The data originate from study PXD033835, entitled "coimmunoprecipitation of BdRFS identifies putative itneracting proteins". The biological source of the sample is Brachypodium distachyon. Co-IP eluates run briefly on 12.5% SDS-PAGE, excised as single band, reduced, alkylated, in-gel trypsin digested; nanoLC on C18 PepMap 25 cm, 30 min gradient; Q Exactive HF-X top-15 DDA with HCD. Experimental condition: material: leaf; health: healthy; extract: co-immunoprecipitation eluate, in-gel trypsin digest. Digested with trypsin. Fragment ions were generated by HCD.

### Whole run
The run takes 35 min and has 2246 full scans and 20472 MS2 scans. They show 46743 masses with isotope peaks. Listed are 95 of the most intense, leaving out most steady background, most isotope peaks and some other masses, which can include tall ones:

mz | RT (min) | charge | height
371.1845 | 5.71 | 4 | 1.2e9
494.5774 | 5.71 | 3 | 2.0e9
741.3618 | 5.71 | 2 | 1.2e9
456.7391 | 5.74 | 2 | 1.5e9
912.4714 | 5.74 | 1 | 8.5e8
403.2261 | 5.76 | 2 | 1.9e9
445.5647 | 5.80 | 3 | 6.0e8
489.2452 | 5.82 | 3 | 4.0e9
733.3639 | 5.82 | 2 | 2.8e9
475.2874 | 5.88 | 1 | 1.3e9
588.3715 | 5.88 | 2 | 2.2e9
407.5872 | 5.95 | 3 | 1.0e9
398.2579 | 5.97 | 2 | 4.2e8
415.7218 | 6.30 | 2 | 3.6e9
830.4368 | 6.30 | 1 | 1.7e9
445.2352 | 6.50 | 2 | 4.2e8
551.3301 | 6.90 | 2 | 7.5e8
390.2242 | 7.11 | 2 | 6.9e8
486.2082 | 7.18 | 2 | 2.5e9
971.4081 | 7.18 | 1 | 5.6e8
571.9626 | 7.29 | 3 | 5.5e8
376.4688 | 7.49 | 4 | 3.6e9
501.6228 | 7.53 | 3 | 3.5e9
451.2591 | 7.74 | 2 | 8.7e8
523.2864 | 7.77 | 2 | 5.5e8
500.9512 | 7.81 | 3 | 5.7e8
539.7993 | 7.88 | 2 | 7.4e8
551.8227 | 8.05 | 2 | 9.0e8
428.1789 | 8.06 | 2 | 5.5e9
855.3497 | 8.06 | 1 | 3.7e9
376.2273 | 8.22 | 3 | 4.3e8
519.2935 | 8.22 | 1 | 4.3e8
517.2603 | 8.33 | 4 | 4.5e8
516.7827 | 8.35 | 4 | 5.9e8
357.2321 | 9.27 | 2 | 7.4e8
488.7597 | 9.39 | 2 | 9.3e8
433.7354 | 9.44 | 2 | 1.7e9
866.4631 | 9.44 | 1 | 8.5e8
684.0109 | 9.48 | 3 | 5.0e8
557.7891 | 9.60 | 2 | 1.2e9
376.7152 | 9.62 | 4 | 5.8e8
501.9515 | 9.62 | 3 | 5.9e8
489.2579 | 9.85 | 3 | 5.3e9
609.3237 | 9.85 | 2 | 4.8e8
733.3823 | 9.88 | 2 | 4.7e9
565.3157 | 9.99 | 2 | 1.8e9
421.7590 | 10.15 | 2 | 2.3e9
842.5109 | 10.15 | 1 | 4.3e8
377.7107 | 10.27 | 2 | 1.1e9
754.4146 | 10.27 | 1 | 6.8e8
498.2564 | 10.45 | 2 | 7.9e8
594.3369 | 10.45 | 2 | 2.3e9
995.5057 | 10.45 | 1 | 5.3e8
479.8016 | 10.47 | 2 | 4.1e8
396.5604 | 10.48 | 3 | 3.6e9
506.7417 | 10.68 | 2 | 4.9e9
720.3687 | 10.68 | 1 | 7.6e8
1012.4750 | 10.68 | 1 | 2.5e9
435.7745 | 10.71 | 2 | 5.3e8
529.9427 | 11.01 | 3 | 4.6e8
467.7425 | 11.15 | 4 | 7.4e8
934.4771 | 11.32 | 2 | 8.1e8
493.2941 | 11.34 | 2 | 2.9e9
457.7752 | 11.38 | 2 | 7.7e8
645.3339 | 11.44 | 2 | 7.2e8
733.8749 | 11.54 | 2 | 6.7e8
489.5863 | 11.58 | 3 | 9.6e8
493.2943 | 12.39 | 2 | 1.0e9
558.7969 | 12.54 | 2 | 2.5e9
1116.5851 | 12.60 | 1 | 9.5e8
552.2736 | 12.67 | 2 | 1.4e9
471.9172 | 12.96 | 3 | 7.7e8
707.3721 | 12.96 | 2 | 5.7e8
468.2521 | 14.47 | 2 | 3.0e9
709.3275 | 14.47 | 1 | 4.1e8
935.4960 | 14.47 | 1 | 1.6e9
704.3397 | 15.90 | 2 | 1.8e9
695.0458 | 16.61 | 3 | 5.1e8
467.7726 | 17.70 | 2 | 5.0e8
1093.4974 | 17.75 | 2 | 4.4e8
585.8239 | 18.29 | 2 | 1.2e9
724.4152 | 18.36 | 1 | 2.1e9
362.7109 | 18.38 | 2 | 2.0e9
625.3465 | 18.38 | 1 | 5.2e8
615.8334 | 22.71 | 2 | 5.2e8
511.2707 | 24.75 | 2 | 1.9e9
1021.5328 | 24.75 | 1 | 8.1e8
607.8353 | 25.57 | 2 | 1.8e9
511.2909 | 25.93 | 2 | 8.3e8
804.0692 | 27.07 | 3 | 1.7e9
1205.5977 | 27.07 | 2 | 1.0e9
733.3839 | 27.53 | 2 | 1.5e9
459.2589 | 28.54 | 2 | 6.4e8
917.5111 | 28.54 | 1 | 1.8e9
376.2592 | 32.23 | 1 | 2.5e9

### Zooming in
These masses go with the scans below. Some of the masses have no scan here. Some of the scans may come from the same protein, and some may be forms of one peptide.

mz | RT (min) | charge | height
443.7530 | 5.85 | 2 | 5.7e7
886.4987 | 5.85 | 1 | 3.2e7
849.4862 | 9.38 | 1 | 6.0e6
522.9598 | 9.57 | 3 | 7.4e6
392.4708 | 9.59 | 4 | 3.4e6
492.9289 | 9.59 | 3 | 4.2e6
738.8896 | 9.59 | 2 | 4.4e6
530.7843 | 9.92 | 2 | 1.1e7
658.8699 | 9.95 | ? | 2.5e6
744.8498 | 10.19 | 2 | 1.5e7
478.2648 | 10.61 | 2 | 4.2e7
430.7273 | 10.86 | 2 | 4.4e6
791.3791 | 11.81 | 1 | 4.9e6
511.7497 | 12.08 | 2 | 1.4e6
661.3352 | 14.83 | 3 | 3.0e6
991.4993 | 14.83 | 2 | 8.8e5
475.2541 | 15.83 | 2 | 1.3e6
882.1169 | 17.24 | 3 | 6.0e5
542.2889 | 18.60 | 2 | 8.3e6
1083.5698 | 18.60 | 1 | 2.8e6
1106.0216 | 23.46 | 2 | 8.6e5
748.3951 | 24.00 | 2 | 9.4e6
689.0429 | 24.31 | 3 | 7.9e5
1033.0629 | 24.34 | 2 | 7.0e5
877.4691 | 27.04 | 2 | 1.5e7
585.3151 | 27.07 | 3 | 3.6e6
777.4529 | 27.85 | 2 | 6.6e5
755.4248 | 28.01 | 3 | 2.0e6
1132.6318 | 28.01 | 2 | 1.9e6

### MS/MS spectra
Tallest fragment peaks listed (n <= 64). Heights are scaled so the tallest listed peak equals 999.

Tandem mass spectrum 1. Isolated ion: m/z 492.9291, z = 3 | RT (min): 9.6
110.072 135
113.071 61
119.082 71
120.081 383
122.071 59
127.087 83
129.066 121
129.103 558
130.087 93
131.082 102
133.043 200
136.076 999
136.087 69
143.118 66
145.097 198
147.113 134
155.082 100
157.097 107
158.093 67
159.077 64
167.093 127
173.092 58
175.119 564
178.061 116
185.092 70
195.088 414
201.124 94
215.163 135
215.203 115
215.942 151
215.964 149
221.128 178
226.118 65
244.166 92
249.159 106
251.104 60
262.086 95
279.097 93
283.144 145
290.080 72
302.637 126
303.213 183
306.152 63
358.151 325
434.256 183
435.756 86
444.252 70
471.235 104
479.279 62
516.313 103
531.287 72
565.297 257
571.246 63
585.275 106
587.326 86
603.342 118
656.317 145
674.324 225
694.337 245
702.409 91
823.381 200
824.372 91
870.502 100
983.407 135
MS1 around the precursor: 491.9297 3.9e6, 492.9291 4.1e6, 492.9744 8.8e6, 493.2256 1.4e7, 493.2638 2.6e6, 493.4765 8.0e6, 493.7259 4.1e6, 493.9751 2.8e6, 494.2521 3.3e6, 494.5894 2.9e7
Call: GAYDLSPAVSPSGKK, 95%
From: Dipeptidylpeptidase IV N-terminal domain-containing protein (BRADI_3g35680v3, A0A2K2D1E8)
Peak identities: 129.066 = b2+ | 129.103 = y1-H2O+ | 130.087 = y1-NH3+ | 136.076 = imm. Y | 147.113 = y1+ | 435.756 = y9++ | 479.279 = y10++ | 516.313 = y5+ | 603.342 = y6+ | 702.409 = y7+ | 870.502 = y9+

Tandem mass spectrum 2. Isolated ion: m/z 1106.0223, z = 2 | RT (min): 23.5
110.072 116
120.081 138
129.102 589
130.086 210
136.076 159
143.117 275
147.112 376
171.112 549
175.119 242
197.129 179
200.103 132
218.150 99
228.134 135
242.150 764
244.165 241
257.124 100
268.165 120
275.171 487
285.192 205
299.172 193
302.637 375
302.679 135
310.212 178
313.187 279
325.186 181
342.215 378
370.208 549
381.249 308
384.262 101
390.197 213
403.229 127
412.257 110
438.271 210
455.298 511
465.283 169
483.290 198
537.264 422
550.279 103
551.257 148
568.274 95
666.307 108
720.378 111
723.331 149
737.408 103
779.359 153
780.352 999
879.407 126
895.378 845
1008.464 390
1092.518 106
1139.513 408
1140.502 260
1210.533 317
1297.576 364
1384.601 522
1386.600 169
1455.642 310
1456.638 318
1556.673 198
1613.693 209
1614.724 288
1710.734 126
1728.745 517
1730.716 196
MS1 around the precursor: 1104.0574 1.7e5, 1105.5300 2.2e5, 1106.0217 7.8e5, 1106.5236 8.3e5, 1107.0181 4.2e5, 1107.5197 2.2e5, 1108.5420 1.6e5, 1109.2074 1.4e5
Call: GLAAGLN(deam)GTASSAMIDGGEFDGAK, 85%
From: NADPH-protochlorophyllide oxidoreductase (LOC100821409, I1IEN1)
Peak identities: 120.081 = imm. F | 129.102 = y1-H2O+ | 130.086 = y1-NH3+ | 143.117 = a2+ | 147.112 = y1+ | 171.112 = b2+ | 200.103 = int. AAG | 218.150 = y2+ | 242.150 = b3+ | 275.171 = y3+ | 285.192 = a4+ | 313.187 = b4+ | 342.215 = a5+ | 370.208 = b5+ | 390.197 = y4+ | 455.298 = a6+ | 465.283 = b6-H2O+ | 483.290 = b6+ | 537.264 = y5+ | 666.307 = y6+ | 723.331 = y7+ | 780.352 = y8+ | 895.378 = y9+ | 1008.464 = y10+ | 1139.513 = y11+ | 1210.533 = y12+ | 1297.576 = y13+ | 1384.601 = y14+ | 1455.642 = y15+ | 1456.638 = y15+ isotope | 1556.673 = y16+ | 1710.734 = y18-H2O+ | 1728.745 = y18+

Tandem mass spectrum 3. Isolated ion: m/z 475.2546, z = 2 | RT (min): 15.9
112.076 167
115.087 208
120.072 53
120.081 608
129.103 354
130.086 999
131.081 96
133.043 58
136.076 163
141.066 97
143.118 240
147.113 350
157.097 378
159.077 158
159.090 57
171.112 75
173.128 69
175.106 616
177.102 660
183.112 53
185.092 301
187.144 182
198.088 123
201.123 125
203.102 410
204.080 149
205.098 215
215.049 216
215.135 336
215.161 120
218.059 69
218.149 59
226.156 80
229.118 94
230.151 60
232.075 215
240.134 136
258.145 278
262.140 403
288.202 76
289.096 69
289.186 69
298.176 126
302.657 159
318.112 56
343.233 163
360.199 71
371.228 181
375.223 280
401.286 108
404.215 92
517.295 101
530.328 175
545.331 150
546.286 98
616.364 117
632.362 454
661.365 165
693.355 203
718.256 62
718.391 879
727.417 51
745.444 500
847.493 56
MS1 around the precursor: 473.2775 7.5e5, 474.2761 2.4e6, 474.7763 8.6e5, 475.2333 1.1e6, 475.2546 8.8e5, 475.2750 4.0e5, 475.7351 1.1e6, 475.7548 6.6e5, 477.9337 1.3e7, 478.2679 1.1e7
Call: GFEVIDAAK, 99%
From: Peroxidase (LOC100844460, I1HF19)
Peak identities: 120.081 = imm. F | 129.103 = y1-H2O+ | 130.086 = y1-NH3+ | 147.113 = y1+ | 177.102 = a2+ | 201.123 = y2-NH3+ | 205.098 = b2+ | 218.149 = y2+ | 289.186 = y3+ | 404.215 = y4+ | 517.295 = y5+ | 546.286 = b5+ | 616.364 = y6+

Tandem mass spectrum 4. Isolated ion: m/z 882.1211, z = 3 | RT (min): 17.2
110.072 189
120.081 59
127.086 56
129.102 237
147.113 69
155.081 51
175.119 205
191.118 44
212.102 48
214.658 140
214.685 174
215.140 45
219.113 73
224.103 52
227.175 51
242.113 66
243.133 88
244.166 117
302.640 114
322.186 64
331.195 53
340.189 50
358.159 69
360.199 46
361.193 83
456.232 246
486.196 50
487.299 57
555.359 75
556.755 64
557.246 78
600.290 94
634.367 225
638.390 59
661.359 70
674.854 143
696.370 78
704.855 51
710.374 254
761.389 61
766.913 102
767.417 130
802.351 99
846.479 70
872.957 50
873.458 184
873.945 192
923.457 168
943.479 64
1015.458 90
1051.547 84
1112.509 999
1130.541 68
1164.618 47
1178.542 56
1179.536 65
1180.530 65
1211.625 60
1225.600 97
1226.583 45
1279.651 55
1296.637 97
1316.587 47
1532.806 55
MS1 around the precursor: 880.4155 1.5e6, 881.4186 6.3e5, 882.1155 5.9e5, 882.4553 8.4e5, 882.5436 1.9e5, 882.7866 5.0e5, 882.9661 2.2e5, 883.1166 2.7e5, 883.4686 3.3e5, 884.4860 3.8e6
Call: GPSFNAGKPLEIHAIPNVSSGDGHSR, 90%
From: Dipeptidylpeptidase IV N-terminal domain-containing protein (BRADI_3g35680v3, A0A2K2D1E8)
Peak identities: 110.072 = imm. H | 120.081 = imm. F | 127.086 = a2+ | 155.081 = b2+ | 175.119 = y1+ | 212.102 = int. PN | 215.140 = int. LE-CO | 224.103 = b3-H2O+ | 242.113 = b3+ | 243.133 = int. LE | 322.186 = int. IHA | 340.189 = int. PLE | 358.159 = y7++ | 456.232 = y4+ | 486.196 = b5-NH3+ | 556.755 = y11++ | 674.854 = b13++ | 710.374 = b14++ | 766.913 = b15++ | 767.417 = b15++ isotope | 802.351 = y8+ | 943.479 = y18++ | 1015.458 = y10+ | 1112.509 = y11+ | 1225.600 = y12+ | 1296.637 = y13+ | 1532.806 = b15+

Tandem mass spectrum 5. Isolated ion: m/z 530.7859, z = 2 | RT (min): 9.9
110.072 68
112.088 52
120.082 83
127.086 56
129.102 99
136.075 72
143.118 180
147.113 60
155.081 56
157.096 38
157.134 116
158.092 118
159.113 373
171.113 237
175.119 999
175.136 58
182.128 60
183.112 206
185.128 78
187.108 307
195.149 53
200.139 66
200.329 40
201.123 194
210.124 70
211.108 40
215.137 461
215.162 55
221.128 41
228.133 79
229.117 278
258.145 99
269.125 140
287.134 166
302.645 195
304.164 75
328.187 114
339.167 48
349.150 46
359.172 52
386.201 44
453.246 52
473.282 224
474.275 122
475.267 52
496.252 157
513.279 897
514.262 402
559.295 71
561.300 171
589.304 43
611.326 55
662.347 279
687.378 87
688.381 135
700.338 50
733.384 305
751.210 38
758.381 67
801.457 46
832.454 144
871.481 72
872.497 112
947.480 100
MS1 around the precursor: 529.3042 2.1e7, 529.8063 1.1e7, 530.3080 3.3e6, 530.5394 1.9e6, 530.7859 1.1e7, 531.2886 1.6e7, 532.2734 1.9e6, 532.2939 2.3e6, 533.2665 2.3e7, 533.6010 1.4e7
Call: LDVATGETVR, 99%
From: Dipeptidylpeptidase IV N-terminal domain-containing protein (BRADI_3g35680v3, A0A2K2D1E8)
Peak identities: 112.088 = imm. R-NH3 | 158.092 = y1-NH3+ | 175.119 = y1+ | 201.123 = a2+ | 211.108 = b2-H2O+ | 229.117 = b2+ | 328.187 = b3+ | 561.300 = y5+ | 662.347 = y6+ | 733.384 = y7+ | 832.454 = y8+ | 947.480 = y9+

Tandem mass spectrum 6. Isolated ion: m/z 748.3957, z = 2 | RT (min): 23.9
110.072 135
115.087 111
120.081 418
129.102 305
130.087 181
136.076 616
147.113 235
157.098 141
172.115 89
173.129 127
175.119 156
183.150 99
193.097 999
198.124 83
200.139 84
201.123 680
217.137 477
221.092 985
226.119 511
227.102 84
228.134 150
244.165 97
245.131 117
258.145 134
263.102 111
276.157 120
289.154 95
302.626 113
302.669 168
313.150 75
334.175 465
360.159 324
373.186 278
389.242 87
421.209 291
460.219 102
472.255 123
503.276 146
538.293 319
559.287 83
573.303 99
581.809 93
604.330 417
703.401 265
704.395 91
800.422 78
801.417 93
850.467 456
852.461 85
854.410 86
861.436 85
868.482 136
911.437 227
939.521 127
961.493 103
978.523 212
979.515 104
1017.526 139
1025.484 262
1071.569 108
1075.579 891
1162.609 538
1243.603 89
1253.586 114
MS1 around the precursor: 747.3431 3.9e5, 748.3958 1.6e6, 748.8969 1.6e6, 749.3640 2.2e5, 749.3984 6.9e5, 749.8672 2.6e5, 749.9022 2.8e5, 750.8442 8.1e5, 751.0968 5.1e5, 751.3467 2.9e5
Call: GYISPQFVTNLEK, 99%
From: RuBisCO large subunit-binding protein subunit alpha, chloroplastic (LOC100846575, I1IW31)
Peak identities: 120.081 = imm. F | 129.102 = y1-H2O+ | 130.087 = y1-NH3+ | 136.076 = imm. Y | 147.113 = y1+ | 173.129 = int. IS-CO | 193.097 = a2+ | 198.124 = int. PQ-CO | 200.139 = int. NL-CO | 201.123 = int. IS | 221.092 = b2+ | 226.119 = int. PQ | 228.134 = int. NL | 258.145 = y2-H2O+ | 276.157 = y2+ | 313.150 = int. SPQ | 334.175 = b3+ | 373.186 = int. PQF | 389.242 = y3+ | 421.209 = b4+ | 460.219 = int. SPQF | 472.255 = int. PQFV | 538.293 = y9++ | 573.303 = int. PQFVT | 581.809 = y10++ | 604.330 = y5+ | 703.401 = y6+ | 850.467 = y7+ | 961.493 = y8-NH3+ | 978.523 = y8+ | 1075.579 = y9+ | 1162.609 = y10+

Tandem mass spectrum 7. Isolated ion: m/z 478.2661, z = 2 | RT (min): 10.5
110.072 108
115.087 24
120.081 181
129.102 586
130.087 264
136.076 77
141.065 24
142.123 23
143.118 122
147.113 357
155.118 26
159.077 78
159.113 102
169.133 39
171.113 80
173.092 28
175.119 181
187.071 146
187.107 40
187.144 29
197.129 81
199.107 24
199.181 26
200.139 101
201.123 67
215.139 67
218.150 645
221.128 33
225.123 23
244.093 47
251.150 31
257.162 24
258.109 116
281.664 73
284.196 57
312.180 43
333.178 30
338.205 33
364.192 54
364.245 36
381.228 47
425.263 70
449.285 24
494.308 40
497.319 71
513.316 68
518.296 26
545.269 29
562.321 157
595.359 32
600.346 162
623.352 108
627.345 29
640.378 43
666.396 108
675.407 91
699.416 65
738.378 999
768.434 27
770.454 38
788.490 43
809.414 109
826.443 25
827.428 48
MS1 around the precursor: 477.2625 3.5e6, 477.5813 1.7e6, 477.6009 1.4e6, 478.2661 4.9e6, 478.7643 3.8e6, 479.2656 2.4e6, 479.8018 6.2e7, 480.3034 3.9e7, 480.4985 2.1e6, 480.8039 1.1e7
Call: (pyro)-QLRIEDAK, 99%
From: RuBisCO large subunit-binding protein subunit alpha, chloroplastic (LOC100846575, I1IW31)
Peak identities: 129.102 = y1-H2O+ | 130.087 = y1-NH3+ | 147.113 = y1+ | 159.077 = int. DA-CO | 187.071 = int. DA | 197.129 = a2+ | 200.139 = y2-H2O+ | 201.123 = y2-NH3+ | 218.150 = y2+ | 225.123 = b2+ | 312.180 = b5++ | 333.178 = y3+ | 381.228 = b3+ | 494.308 = b4+ | 595.359 = a5+ | 623.352 = b5+ | 738.378 = b6+ | 809.414 = b7+

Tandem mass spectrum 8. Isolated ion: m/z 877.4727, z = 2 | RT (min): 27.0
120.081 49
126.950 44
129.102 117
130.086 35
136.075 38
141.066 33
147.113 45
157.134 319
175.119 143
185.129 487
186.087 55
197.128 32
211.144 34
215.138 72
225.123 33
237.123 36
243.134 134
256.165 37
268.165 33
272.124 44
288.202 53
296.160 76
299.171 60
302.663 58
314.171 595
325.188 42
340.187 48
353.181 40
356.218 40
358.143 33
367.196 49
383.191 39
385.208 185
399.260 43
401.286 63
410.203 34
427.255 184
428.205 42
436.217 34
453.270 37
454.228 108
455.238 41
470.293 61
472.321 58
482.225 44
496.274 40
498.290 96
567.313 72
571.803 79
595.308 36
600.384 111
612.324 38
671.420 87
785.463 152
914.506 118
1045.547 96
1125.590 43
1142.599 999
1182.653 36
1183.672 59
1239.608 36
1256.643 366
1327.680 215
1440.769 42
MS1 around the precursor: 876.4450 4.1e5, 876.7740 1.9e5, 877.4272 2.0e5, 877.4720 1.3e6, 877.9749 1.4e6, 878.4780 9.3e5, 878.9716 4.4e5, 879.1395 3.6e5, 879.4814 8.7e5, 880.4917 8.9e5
Call: AIELANPMENAGAALIR, 99%
From: RuBisCO large subunit-binding protein subunit alpha, chloroplastic (LOC100846575, I1IW31)
Peak identities: 157.134 = a2+ | 175.119 = y1+ | 185.129 = b2+ | 186.087 = int. AN | 215.138 = int. IE-CO | 225.123 = int. IE-H2O | 243.134 = int. IE | 256.165 = int. AAL | 288.202 = y2+ | 296.160 = b3-H2O+ | 299.171 = int. LAN | 314.171 = b3+ | 356.218 = int. IEL | 358.143 = int. PME | 399.260 = a4+ | 401.286 = y3+ | 427.255 = b4+ | 472.321 = y4+ | 498.290 = b5+ | 571.803 = y11++ | 595.308 = b6-NH3+ | 600.384 = y6+ | 671.420 = y7+ | 785.463 = y8+ | 914.506 = y9+ | 1045.547 = y10+ | 1142.599 = y11+ | 1239.608 = y12-NH3+ | 1256.643 = y12+ | 1327.680 = y13+ | 1440.769 = y14+

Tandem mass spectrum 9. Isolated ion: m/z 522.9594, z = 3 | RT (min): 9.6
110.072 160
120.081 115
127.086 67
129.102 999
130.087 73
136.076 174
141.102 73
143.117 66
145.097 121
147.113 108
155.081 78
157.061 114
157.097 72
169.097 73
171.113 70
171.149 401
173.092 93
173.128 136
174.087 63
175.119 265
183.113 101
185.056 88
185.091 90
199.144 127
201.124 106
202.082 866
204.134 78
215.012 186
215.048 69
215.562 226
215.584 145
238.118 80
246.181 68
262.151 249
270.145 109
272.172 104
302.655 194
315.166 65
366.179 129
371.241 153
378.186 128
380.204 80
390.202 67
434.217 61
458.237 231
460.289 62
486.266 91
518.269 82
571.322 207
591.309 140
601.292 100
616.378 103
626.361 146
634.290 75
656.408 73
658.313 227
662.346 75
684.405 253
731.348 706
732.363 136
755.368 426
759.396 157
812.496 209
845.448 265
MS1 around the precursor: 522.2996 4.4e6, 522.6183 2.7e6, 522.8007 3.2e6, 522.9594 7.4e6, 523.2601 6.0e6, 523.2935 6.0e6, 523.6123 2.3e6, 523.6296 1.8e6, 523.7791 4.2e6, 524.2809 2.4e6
Call: VRSDLLKPGDDVPR, 99%
From: Dipeptidylpeptidase IV N-terminal domain-containing protein (BRADI_3g35680v3, A0A2K2D1E8)
Peak identities: 175.119 = y1+ | 272.172 = y2+ | 371.241 = y3+ | 378.186 = y7++ | 458.237 = b4+ | 486.266 = y4+ | 571.322 = b5+ | 601.292 = y5+ | 656.408 = a6+ | 658.313 = y6+ | 684.405 = b6+ | 755.368 = y7+ | 812.496 = b7+

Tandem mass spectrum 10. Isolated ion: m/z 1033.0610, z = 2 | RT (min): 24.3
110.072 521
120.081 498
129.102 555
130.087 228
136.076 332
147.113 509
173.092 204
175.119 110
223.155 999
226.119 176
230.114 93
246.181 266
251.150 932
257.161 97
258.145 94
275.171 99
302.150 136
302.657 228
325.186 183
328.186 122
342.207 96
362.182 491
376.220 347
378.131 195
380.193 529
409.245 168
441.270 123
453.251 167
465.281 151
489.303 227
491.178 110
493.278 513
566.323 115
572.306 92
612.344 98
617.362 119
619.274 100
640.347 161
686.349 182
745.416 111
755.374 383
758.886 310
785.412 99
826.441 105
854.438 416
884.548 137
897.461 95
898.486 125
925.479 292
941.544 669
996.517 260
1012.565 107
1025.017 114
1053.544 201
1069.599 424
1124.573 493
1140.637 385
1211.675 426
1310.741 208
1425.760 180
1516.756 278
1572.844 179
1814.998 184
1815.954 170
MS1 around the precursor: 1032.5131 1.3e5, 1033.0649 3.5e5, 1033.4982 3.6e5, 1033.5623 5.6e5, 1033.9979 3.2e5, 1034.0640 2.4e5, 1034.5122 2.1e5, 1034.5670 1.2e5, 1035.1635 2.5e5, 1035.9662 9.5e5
Call: HIEIFDVAAGAPVQQITQK, 99%
From: Dipeptidylpeptidase IV N-terminal domain-containing protein (BRADI_3g35680v3, A0A2K2D1E8)
Peak identities: 110.072 = imm. H | 120.081 = imm. F | 129.102 = y1-H2O+ | 130.087 = y1-NH3+ | 147.113 = y1+ | 223.155 = a2+ | 226.119 = int. GAP | 230.114 = int. TQ | 251.150 = b2+ | 257.161 = y2-H2O+ | 258.145 = y2-NH3+ | 275.171 = y2+ | 325.186 = int. PVQ | 362.182 = b3-H2O+ | 376.220 = y3+ | 380.193 = b3+ | 465.281 = a4+ | 489.303 = y4+ | 493.278 = b4+ | 617.362 = y5+ | 640.347 = b5+ | 745.416 = y6+ | 755.374 = b6+ | 826.441 = a7+ | 854.438 = b7+ | 925.479 = b8+ | 941.544 = y8+ | 996.517 = b9+ | 1053.544 = b10+ | 1069.599 = y10+ | 1124.573 = b11+ | 1140.637 = y11+ | 1211.675 = y12+ | 1310.741 = y13+ | 1425.760 = y14+ | 1572.844 = y15+

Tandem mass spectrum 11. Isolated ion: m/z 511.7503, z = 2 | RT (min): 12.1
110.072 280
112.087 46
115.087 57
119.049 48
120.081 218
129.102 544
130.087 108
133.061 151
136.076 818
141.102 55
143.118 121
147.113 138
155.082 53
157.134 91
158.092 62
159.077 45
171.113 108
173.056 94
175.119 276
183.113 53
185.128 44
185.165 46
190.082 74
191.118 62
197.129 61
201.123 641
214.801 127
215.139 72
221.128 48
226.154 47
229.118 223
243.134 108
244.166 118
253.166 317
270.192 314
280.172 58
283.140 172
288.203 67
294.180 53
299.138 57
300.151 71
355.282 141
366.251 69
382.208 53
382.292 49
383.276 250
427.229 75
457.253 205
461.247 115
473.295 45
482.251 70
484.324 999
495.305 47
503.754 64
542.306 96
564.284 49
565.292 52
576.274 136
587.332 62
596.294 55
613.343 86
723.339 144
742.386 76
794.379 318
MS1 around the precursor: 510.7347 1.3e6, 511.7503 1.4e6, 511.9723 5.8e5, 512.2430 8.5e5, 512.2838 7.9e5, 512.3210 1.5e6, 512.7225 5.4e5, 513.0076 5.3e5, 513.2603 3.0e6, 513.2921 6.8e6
Call: DIAFDQASR, 99%
From: a variant or close relative of RuBisCO large subunit-binding protein subunit alpha, chloroplastic (LOC100846575, I1IW31)
Peak identities: 112.087 = imm. R-NH3 | 120.081 = imm. F | 158.092 = y1-NH3+ | 175.119 = y1+ | 201.123 = a2+ | 229.118 = b2+ | 461.247 = y4+ | 576.274 = y5+ | 723.339 = y6+ | 794.379 = y7+

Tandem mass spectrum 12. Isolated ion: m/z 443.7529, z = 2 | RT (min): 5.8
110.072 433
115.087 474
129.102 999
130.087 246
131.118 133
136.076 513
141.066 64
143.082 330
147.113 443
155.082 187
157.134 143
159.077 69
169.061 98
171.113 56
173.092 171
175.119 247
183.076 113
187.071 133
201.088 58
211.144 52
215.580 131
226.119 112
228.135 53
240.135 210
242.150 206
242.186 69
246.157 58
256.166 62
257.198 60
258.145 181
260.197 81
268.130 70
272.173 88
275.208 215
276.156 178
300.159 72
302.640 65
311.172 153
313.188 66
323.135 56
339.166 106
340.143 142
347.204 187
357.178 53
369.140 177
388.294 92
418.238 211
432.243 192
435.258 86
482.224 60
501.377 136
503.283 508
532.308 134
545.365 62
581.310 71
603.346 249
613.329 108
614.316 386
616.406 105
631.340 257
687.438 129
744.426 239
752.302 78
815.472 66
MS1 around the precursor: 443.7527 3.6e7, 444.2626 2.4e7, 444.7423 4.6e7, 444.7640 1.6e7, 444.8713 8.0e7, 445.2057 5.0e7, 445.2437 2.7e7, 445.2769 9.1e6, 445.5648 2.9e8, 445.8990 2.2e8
Call: AALQAGVEK, 99%
From: RuBisCO large subunit-binding protein subunit alpha, chloroplastic (LOC100846575, I1IW31)
Peak identities: 115.087 = a2+ | 129.102 = y1-H2O+ | 130.087 = y1-NH3+ | 143.082 = b2+ | 147.113 = y1+ | 228.135 = int. AGV | 256.166 = b3+ | 258.145 = y2-H2O+ | 276.156 = y2+ | 313.188 = int. ALQ | 357.178 = int. AGVE | 432.243 = y4+ | 503.283 = y5+ | 613.329 = y6-H2O+ | 614.316 = y6-NH3+ | 631.340 = y6+ | 744.426 = y7+

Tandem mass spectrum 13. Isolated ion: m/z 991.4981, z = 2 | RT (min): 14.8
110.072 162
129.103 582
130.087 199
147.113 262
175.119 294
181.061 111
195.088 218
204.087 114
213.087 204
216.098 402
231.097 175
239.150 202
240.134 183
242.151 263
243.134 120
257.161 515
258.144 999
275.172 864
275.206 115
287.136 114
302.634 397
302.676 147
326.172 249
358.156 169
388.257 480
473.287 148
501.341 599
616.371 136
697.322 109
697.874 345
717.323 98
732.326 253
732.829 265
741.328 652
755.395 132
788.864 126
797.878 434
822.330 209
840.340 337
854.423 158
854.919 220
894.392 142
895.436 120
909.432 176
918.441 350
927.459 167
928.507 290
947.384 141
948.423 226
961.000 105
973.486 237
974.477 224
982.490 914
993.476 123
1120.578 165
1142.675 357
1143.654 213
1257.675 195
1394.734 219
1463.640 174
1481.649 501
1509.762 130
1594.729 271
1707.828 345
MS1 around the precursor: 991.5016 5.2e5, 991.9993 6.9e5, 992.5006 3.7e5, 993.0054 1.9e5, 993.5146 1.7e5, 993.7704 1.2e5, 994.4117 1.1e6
Call: ETIEDHDERLGADIIQK, 99%
From: RuBisCO large subunit-binding protein subunit alpha, chloroplastic (LOC100846575, I1IW31)
Peak identities: 110.072 = imm. H | 129.103 = y1-H2O+ | 130.087 = y1-NH3+ | 147.113 = y1+ | 213.087 = b2-H2O+ | 231.097 = b2+ | 242.151 = int. IQ | 243.134 = int. IE | 257.161 = y2-H2O+ | 258.144 = y2-NH3+ | 275.172 = y2+ | 326.172 = b3-H2O+ | 388.257 = y3+ | 501.341 = y4+ | 616.371 = y5+ | 697.874 = y12++ | 732.326 = b13-H2O++ | 732.829 = b13-NH3++ | 741.328 = b13++ | 755.395 = y13++ | 788.864 = b14-H2O++ | 797.878 = b14++ | 822.330 = b7-H2O+ | 840.340 = b7+ | 854.423 = b15++ | 854.919 = b15++ isotope | 909.432 = b16-H2O++ | 918.441 = b16++ | 982.490 = parent-H2O++ | 1142.675 = y10+ | 1257.675 = y11+ | 1394.734 = y12+ | 1463.640 = b13-H2O+ | 1481.649 = b13+ | 1509.762 = y13+ | 1594.729 = b14+ | 1707.828 = b15+

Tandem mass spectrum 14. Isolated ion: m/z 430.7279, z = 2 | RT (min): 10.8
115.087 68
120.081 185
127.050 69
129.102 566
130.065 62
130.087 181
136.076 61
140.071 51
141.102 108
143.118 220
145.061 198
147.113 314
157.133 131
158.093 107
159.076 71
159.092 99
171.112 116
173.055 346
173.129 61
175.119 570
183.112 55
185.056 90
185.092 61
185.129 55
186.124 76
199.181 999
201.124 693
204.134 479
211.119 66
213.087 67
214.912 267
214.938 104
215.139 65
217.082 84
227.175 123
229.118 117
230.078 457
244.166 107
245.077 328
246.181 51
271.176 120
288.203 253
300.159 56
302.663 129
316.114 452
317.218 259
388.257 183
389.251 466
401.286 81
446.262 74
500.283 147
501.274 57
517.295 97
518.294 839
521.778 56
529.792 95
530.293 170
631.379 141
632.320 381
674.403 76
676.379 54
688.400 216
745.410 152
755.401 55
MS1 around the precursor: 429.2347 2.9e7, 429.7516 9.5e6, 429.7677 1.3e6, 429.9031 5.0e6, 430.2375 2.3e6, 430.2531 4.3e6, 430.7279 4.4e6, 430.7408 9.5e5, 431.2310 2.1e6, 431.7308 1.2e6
Call: DGGLETLR, 99%
From: Dipeptidylpeptidase IV N-terminal domain-containing protein (BRADI_3g35680v3, A0A2K2D1E8)
Peak identities: 145.061 = a2+ | 158.093 = y1-NH3+ | 173.055 = b2+ | 175.119 = y1+ | 230.078 = b3+ | 271.176 = y2-NH3+ | 288.203 = y2+ | 389.251 = y3+ | 500.283 = y4-H2O+ | 518.294 = y4+ | 631.379 = y5+ | 688.400 = y6+

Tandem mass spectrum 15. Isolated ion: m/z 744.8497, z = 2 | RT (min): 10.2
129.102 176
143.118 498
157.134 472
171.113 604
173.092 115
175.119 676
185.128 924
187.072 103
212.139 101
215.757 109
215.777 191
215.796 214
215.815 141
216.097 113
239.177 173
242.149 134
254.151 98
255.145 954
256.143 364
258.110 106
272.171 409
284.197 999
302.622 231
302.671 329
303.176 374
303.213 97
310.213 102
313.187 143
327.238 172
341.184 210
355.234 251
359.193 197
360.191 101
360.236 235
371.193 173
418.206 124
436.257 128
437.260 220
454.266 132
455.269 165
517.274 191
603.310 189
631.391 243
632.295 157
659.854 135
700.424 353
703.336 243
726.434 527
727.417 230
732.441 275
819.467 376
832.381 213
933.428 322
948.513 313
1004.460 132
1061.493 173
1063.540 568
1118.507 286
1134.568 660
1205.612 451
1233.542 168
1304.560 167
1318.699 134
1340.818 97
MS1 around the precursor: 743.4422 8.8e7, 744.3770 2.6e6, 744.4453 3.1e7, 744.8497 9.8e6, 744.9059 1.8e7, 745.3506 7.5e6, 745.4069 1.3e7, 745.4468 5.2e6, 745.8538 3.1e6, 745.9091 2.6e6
Call: LAADGGATEADVDAGR, 99%
From: Dipeptidylpeptidase IV N-terminal domain-containing protein (BRADI_3g35680v3, A0A2K2D1E8)
Peak identities: 157.134 = a2+ | 175.119 = y1+ | 185.128 = b2+ | 258.110 = int. AAD | 303.176 = y3+ | 371.193 = b4+ | 418.206 = y4+ | 517.274 = y5+ | 632.295 = y6+ | 703.336 = y7+ | 832.381 = y8+ | 933.428 = y9+ | 1004.460 = y10+ | 1061.493 = y11+ | 1118.507 = y12+ | 1233.542 = y13+ | 1304.560 = y14+

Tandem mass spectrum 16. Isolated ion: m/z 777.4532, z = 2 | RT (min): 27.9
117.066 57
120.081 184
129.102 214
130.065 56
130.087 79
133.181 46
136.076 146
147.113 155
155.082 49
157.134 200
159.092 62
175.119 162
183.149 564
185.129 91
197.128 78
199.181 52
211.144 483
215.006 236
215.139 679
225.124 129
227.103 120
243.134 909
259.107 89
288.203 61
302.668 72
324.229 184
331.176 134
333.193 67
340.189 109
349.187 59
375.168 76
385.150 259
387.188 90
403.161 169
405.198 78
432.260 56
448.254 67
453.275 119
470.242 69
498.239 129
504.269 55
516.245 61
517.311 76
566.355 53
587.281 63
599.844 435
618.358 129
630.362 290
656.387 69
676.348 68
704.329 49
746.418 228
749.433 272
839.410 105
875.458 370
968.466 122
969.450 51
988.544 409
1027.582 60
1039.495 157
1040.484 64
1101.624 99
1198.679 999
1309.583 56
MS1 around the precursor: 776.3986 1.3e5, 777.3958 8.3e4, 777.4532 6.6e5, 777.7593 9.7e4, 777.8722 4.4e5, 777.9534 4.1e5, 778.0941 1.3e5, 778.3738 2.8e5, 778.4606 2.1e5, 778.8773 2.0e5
Call: EIIPLLEQTTQLR, 70%; alternatively EILPLLEQTTQLR, 25%
From: RuBisCO large subunit-binding protein subunit alpha, chloroplastic (LOC100846575, I1IW31)
Peak identities (top candidate): 175.119 = y1+ | 183.149 = int. IP-CO | 211.144 = int. IP | 215.139 = a2+ | 225.124 = b2-H2O+ | 243.134 = b2+ | 288.203 = y2+ | 324.229 = int. IIP | 453.275 = b4+ | 517.311 = y4+ | 566.355 = b5+ | 599.844 = y10++ | 618.358 = y5+ | 656.387 = y11++ | 746.418 = y6+ | 875.458 = y7+ | 988.544 = y8+ | 1101.624 = y9+ | 1198.679 = y10+

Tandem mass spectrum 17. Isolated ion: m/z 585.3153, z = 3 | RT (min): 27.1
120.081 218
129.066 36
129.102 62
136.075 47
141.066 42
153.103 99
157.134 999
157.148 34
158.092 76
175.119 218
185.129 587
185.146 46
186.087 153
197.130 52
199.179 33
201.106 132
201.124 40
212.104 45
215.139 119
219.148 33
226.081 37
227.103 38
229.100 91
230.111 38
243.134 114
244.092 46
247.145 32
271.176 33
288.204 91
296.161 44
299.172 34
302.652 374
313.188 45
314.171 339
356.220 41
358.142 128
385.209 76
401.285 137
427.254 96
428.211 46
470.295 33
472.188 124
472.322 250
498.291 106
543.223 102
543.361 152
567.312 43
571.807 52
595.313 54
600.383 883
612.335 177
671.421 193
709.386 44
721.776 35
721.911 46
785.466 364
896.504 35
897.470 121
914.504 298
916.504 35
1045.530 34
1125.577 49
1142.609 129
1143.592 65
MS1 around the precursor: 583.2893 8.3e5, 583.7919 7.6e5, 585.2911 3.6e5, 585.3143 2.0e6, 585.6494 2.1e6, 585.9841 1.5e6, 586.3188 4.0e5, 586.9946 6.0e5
Same neutral mass as scan 8, in a different charge state and at about the same time. Shared peaks include scan 8's y3+, y4+, y6+, y7+, y8+, y9+, y11+ and y11++.
Call: AIELANPMENAGAALIR, 99%
From: RuBisCO large subunit-binding protein subunit alpha, chloroplastic (LOC100846575, I1IW31)
Peak identities: 129.066 = int. AG | 157.134 = a2+ | 158.092 = y1-NH3+ | 175.119 = y1+ | 185.129 = b2+ | 186.087 = int. AN | 201.106 = int. PM-CO | 212.104 = int. NP | 215.139 = int. IE-CO | 226.081 = int. EN-H2O | 229.100 = int. PM | 243.134 = int. IE | 244.092 = int. EN | 271.176 = y2-NH3+ | 288.204 = y2+ | 296.161 = b3-H2O+ | 299.172 = int. LAN | 313.188 = int. GAAL | 314.171 = b3+ | 356.220 = int. IEL | 358.142 = int. PME | 401.285 = y3+ | 427.254 = b4+ | 428.211 = int. ELAN | 470.295 = a5+ | 472.188 = int. NPME | 472.322 = y4+ | 498.291 = b5+ | 543.223 = int. PMENA | 543.361 = y5+ | 571.807 = y11++ | 595.313 = b6-NH3+ | 600.383 = y6+ | 612.335 = b6+ | 671.421 = y7+ | 709.386 = b7+ | 785.466 = y8+ | 896.504 = y9-H2O+ | 897.470 = y9-NH3+ | 914.504 = y9+ | 1125.577 = y11-NH3+ | 1142.609 = y11+

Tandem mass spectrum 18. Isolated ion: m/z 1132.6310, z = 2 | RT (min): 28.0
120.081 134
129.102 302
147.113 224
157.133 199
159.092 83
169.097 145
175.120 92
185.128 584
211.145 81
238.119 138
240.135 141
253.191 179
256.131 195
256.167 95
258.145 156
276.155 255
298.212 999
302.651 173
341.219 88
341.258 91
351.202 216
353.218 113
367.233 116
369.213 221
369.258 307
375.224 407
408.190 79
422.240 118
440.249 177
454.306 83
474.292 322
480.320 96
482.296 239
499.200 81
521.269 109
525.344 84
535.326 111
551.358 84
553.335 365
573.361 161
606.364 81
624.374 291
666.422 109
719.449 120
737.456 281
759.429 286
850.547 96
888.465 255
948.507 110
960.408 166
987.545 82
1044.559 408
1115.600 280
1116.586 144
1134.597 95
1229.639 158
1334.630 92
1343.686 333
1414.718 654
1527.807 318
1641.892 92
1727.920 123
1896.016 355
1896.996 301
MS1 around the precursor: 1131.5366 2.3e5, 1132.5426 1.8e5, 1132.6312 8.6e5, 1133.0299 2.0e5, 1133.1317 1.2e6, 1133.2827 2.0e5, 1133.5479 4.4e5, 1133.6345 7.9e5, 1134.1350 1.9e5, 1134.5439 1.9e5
Call: ALIAPASLIANNAGVEGEVVVEK, 99%
From: RuBisCO large subunit-binding protein subunit alpha, chloroplastic (LOC100846575, I1IW31)
Peak identities: 129.102 = y1-H2O+ | 147.113 = y1+ | 157.133 = a2+ | 169.097 = int. AP | 185.128 = b2+ | 238.119 = int. PAS-H2O | 240.135 = int. APA | 256.131 = int. PAS | 258.145 = y2-H2O+ | 276.155 = y2+ | 298.212 = b3+ | 353.218 = int. IAPA | 369.213 = int. PASL | 375.224 = y3+ | 474.292 = y4+ | 482.296 = int. PASLI | 553.335 = int. PASLIA | 573.361 = y5+ | 606.364 = b7-H2O+ | 624.374 = b7+ | 719.449 = b8-H2O+ | 737.456 = b8+ | 759.429 = y7+ | 850.547 = b9+ | 888.465 = y8+ | 948.507 = y19++ | 987.545 = y9+ | 1044.559 = y10+ | 1115.600 = y11+ | 1229.639 = y12+ | 1343.686 = y13+ | 1414.718 = y14+ | 1527.807 = y15+ | 1727.920 = y17+ | 1896.016 = y19+

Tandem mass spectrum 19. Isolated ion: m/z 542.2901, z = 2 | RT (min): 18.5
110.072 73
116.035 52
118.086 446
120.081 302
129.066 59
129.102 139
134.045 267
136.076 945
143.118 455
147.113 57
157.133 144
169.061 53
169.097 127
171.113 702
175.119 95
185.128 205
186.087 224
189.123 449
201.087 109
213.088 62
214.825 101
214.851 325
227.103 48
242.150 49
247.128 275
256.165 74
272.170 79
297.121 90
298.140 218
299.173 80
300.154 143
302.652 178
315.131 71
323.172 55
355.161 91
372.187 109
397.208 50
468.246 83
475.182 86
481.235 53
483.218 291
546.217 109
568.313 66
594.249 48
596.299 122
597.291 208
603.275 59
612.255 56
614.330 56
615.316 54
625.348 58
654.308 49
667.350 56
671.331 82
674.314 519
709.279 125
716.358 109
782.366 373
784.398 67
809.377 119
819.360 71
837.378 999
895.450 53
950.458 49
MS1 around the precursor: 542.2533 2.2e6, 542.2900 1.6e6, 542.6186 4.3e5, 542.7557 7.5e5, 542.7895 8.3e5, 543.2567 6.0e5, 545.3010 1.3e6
Call: VAEPAEGQLAV, 99%
From: RuBisCO large subunit-binding protein subunit alpha, chloroplastic (LOC100846575, I1IW31)
Peak identities: 118.086 = y1+ | 143.118 = a2+ | 171.113 = b2+ | 189.123 = y2+ | 297.121 = int. EGQ-H2O | 298.140 = int. AEP | 299.173 = int. GQL | 300.154 = b3+ | 315.131 = int. EGQ | 355.161 = int. PAEG | 397.208 = b4+ | 468.246 = b5+ | 483.218 = int. PAEGQ | 596.299 = int. PAEGQL | 597.291 = b6+ | 654.308 = b7+ | 782.366 = b8+ | 895.450 = b9+

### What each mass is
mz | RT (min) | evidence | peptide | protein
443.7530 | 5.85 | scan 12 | AALQAGVEK | RuBisCO large subunit-binding protein subunit alpha, chloroplastic (I1IW31)
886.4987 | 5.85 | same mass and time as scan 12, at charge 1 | AALQAGVEK | RuBisCO large subunit-binding protein subunit alpha, chloroplastic (I1IW31)
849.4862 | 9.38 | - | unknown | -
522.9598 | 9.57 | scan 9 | VRSDLLKPGDDVPR | Dipeptidylpeptidase IV N-terminal domain-containing protein (A0A2K2D1E8)
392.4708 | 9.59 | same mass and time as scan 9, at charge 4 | VRSDLLKPGDDVPR | Dipeptidylpeptidase IV N-terminal domain-containing protein (A0A2K2D1E8)
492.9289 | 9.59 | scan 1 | GAYDLSPAVSPSGKK | Dipeptidylpeptidase IV N-terminal domain-containing protein (A0A2K2D1E8)
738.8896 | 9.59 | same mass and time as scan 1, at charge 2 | GAYDLSPAVSPSGKK | Dipeptidylpeptidase IV N-terminal domain-containing protein (A0A2K2D1E8)
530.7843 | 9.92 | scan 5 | LDVATGETVR | Dipeptidylpeptidase IV N-terminal domain-containing protein (A0A2K2D1E8)
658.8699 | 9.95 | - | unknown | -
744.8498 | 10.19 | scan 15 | LAADGGATEADVDAGR | Dipeptidylpeptidase IV N-terminal domain-containing protein (A0A2K2D1E8)
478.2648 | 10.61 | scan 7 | (pyro)-QLRIEDAK | RuBisCO large subunit-binding protein subunit alpha, chloroplastic (I1IW31)
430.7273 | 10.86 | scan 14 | DGGLETLR | Dipeptidylpeptidase IV N-terminal domain-containing protein (A0A2K2D1E8)
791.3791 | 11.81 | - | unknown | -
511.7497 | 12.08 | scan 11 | DIAFDQASR | a variant or close relative of RuBisCO large subunit-binding protein subunit alpha, chloroplastic (I1IW31)
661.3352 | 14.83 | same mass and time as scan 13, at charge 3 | ETIEDHDERLGADIIQK | RuBisCO large subunit-binding protein subunit alpha, chloroplastic (I1IW31)
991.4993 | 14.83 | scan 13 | ETIEDHDERLGADIIQK | RuBisCO large subunit-binding protein subunit alpha, chloroplastic (I1IW31)
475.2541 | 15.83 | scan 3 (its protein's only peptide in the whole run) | GFEVIDAAK | Peroxidase (I1HF19) (rests on one peptide)
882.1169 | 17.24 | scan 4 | GPSFNAGKPLEIHAIPNVSSGDGHSR | Dipeptidylpeptidase IV N-terminal domain-containing protein (A0A2K2D1E8)
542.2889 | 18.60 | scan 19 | VAEPAEGQLAV | RuBisCO large subunit-binding protein subunit alpha, chloroplastic (I1IW31)
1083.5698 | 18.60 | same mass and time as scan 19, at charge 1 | VAEPAEGQLAV | RuBisCO large subunit-binding protein subunit alpha, chloroplastic (I1IW31)
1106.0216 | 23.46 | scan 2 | GLAAGLN(deam)GTASSAMIDGGEFDGAK | NADPH-protochlorophyllide oxidoreductase (I1IEN1)
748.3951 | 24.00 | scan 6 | GYISPQFVTNLEK | RuBisCO large subunit-binding protein subunit alpha, chloroplastic (I1IW31)
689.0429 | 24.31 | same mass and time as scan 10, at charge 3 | HIEIFDVAAGAPVQQITQK | Dipeptidylpeptidase IV N-terminal domain-containing protein (A0A2K2D1E8)
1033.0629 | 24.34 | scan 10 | HIEIFDVAAGAPVQQITQK | Dipeptidylpeptidase IV N-terminal domain-containing protein (A0A2K2D1E8)
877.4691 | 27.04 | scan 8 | AIELANPMENAGAALIR | RuBisCO large subunit-binding protein subunit alpha, chloroplastic (I1IW31)
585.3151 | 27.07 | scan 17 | AIELANPMENAGAALIR | RuBisCO large subunit-binding protein subunit alpha, chloroplastic (I1IW31)
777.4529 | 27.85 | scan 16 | EIIPLLEQTTQLR (I or L uncertain) | RuBisCO large subunit-binding protein subunit alpha, chloroplastic (I1IW31)
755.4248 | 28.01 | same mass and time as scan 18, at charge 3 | ALIAPASLIANNAGVEGEVVVEK | RuBisCO large subunit-binding protein subunit alpha, chloroplastic (I1IW31)
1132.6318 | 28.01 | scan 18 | ALIAPASLIANNAGVEGEVVVEK | RuBisCO large subunit-binding protein subunit alpha, chloroplastic (I1IW31)

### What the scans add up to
- Scans 1, 4, 5, 9, 10, 14 and 15: 7 peptides of Dipeptidylpeptidase IV N-terminal domain-containing protein (BRADI_3g35680v3, A0A2K2D1E8). These scans cover residues 66-81, 92-99, 186-200, 276-285, 326-344, 368-381 and 461-486 of its 750 residues.
- Scans 6, 7, 8, 11, 12, 13, 16, 17, 18 and 19: 9 peptides of RuBisCO large subunit-binding protein subunit alpha, chloroplastic (LOC100846575, I1IW31) or of its close relatives.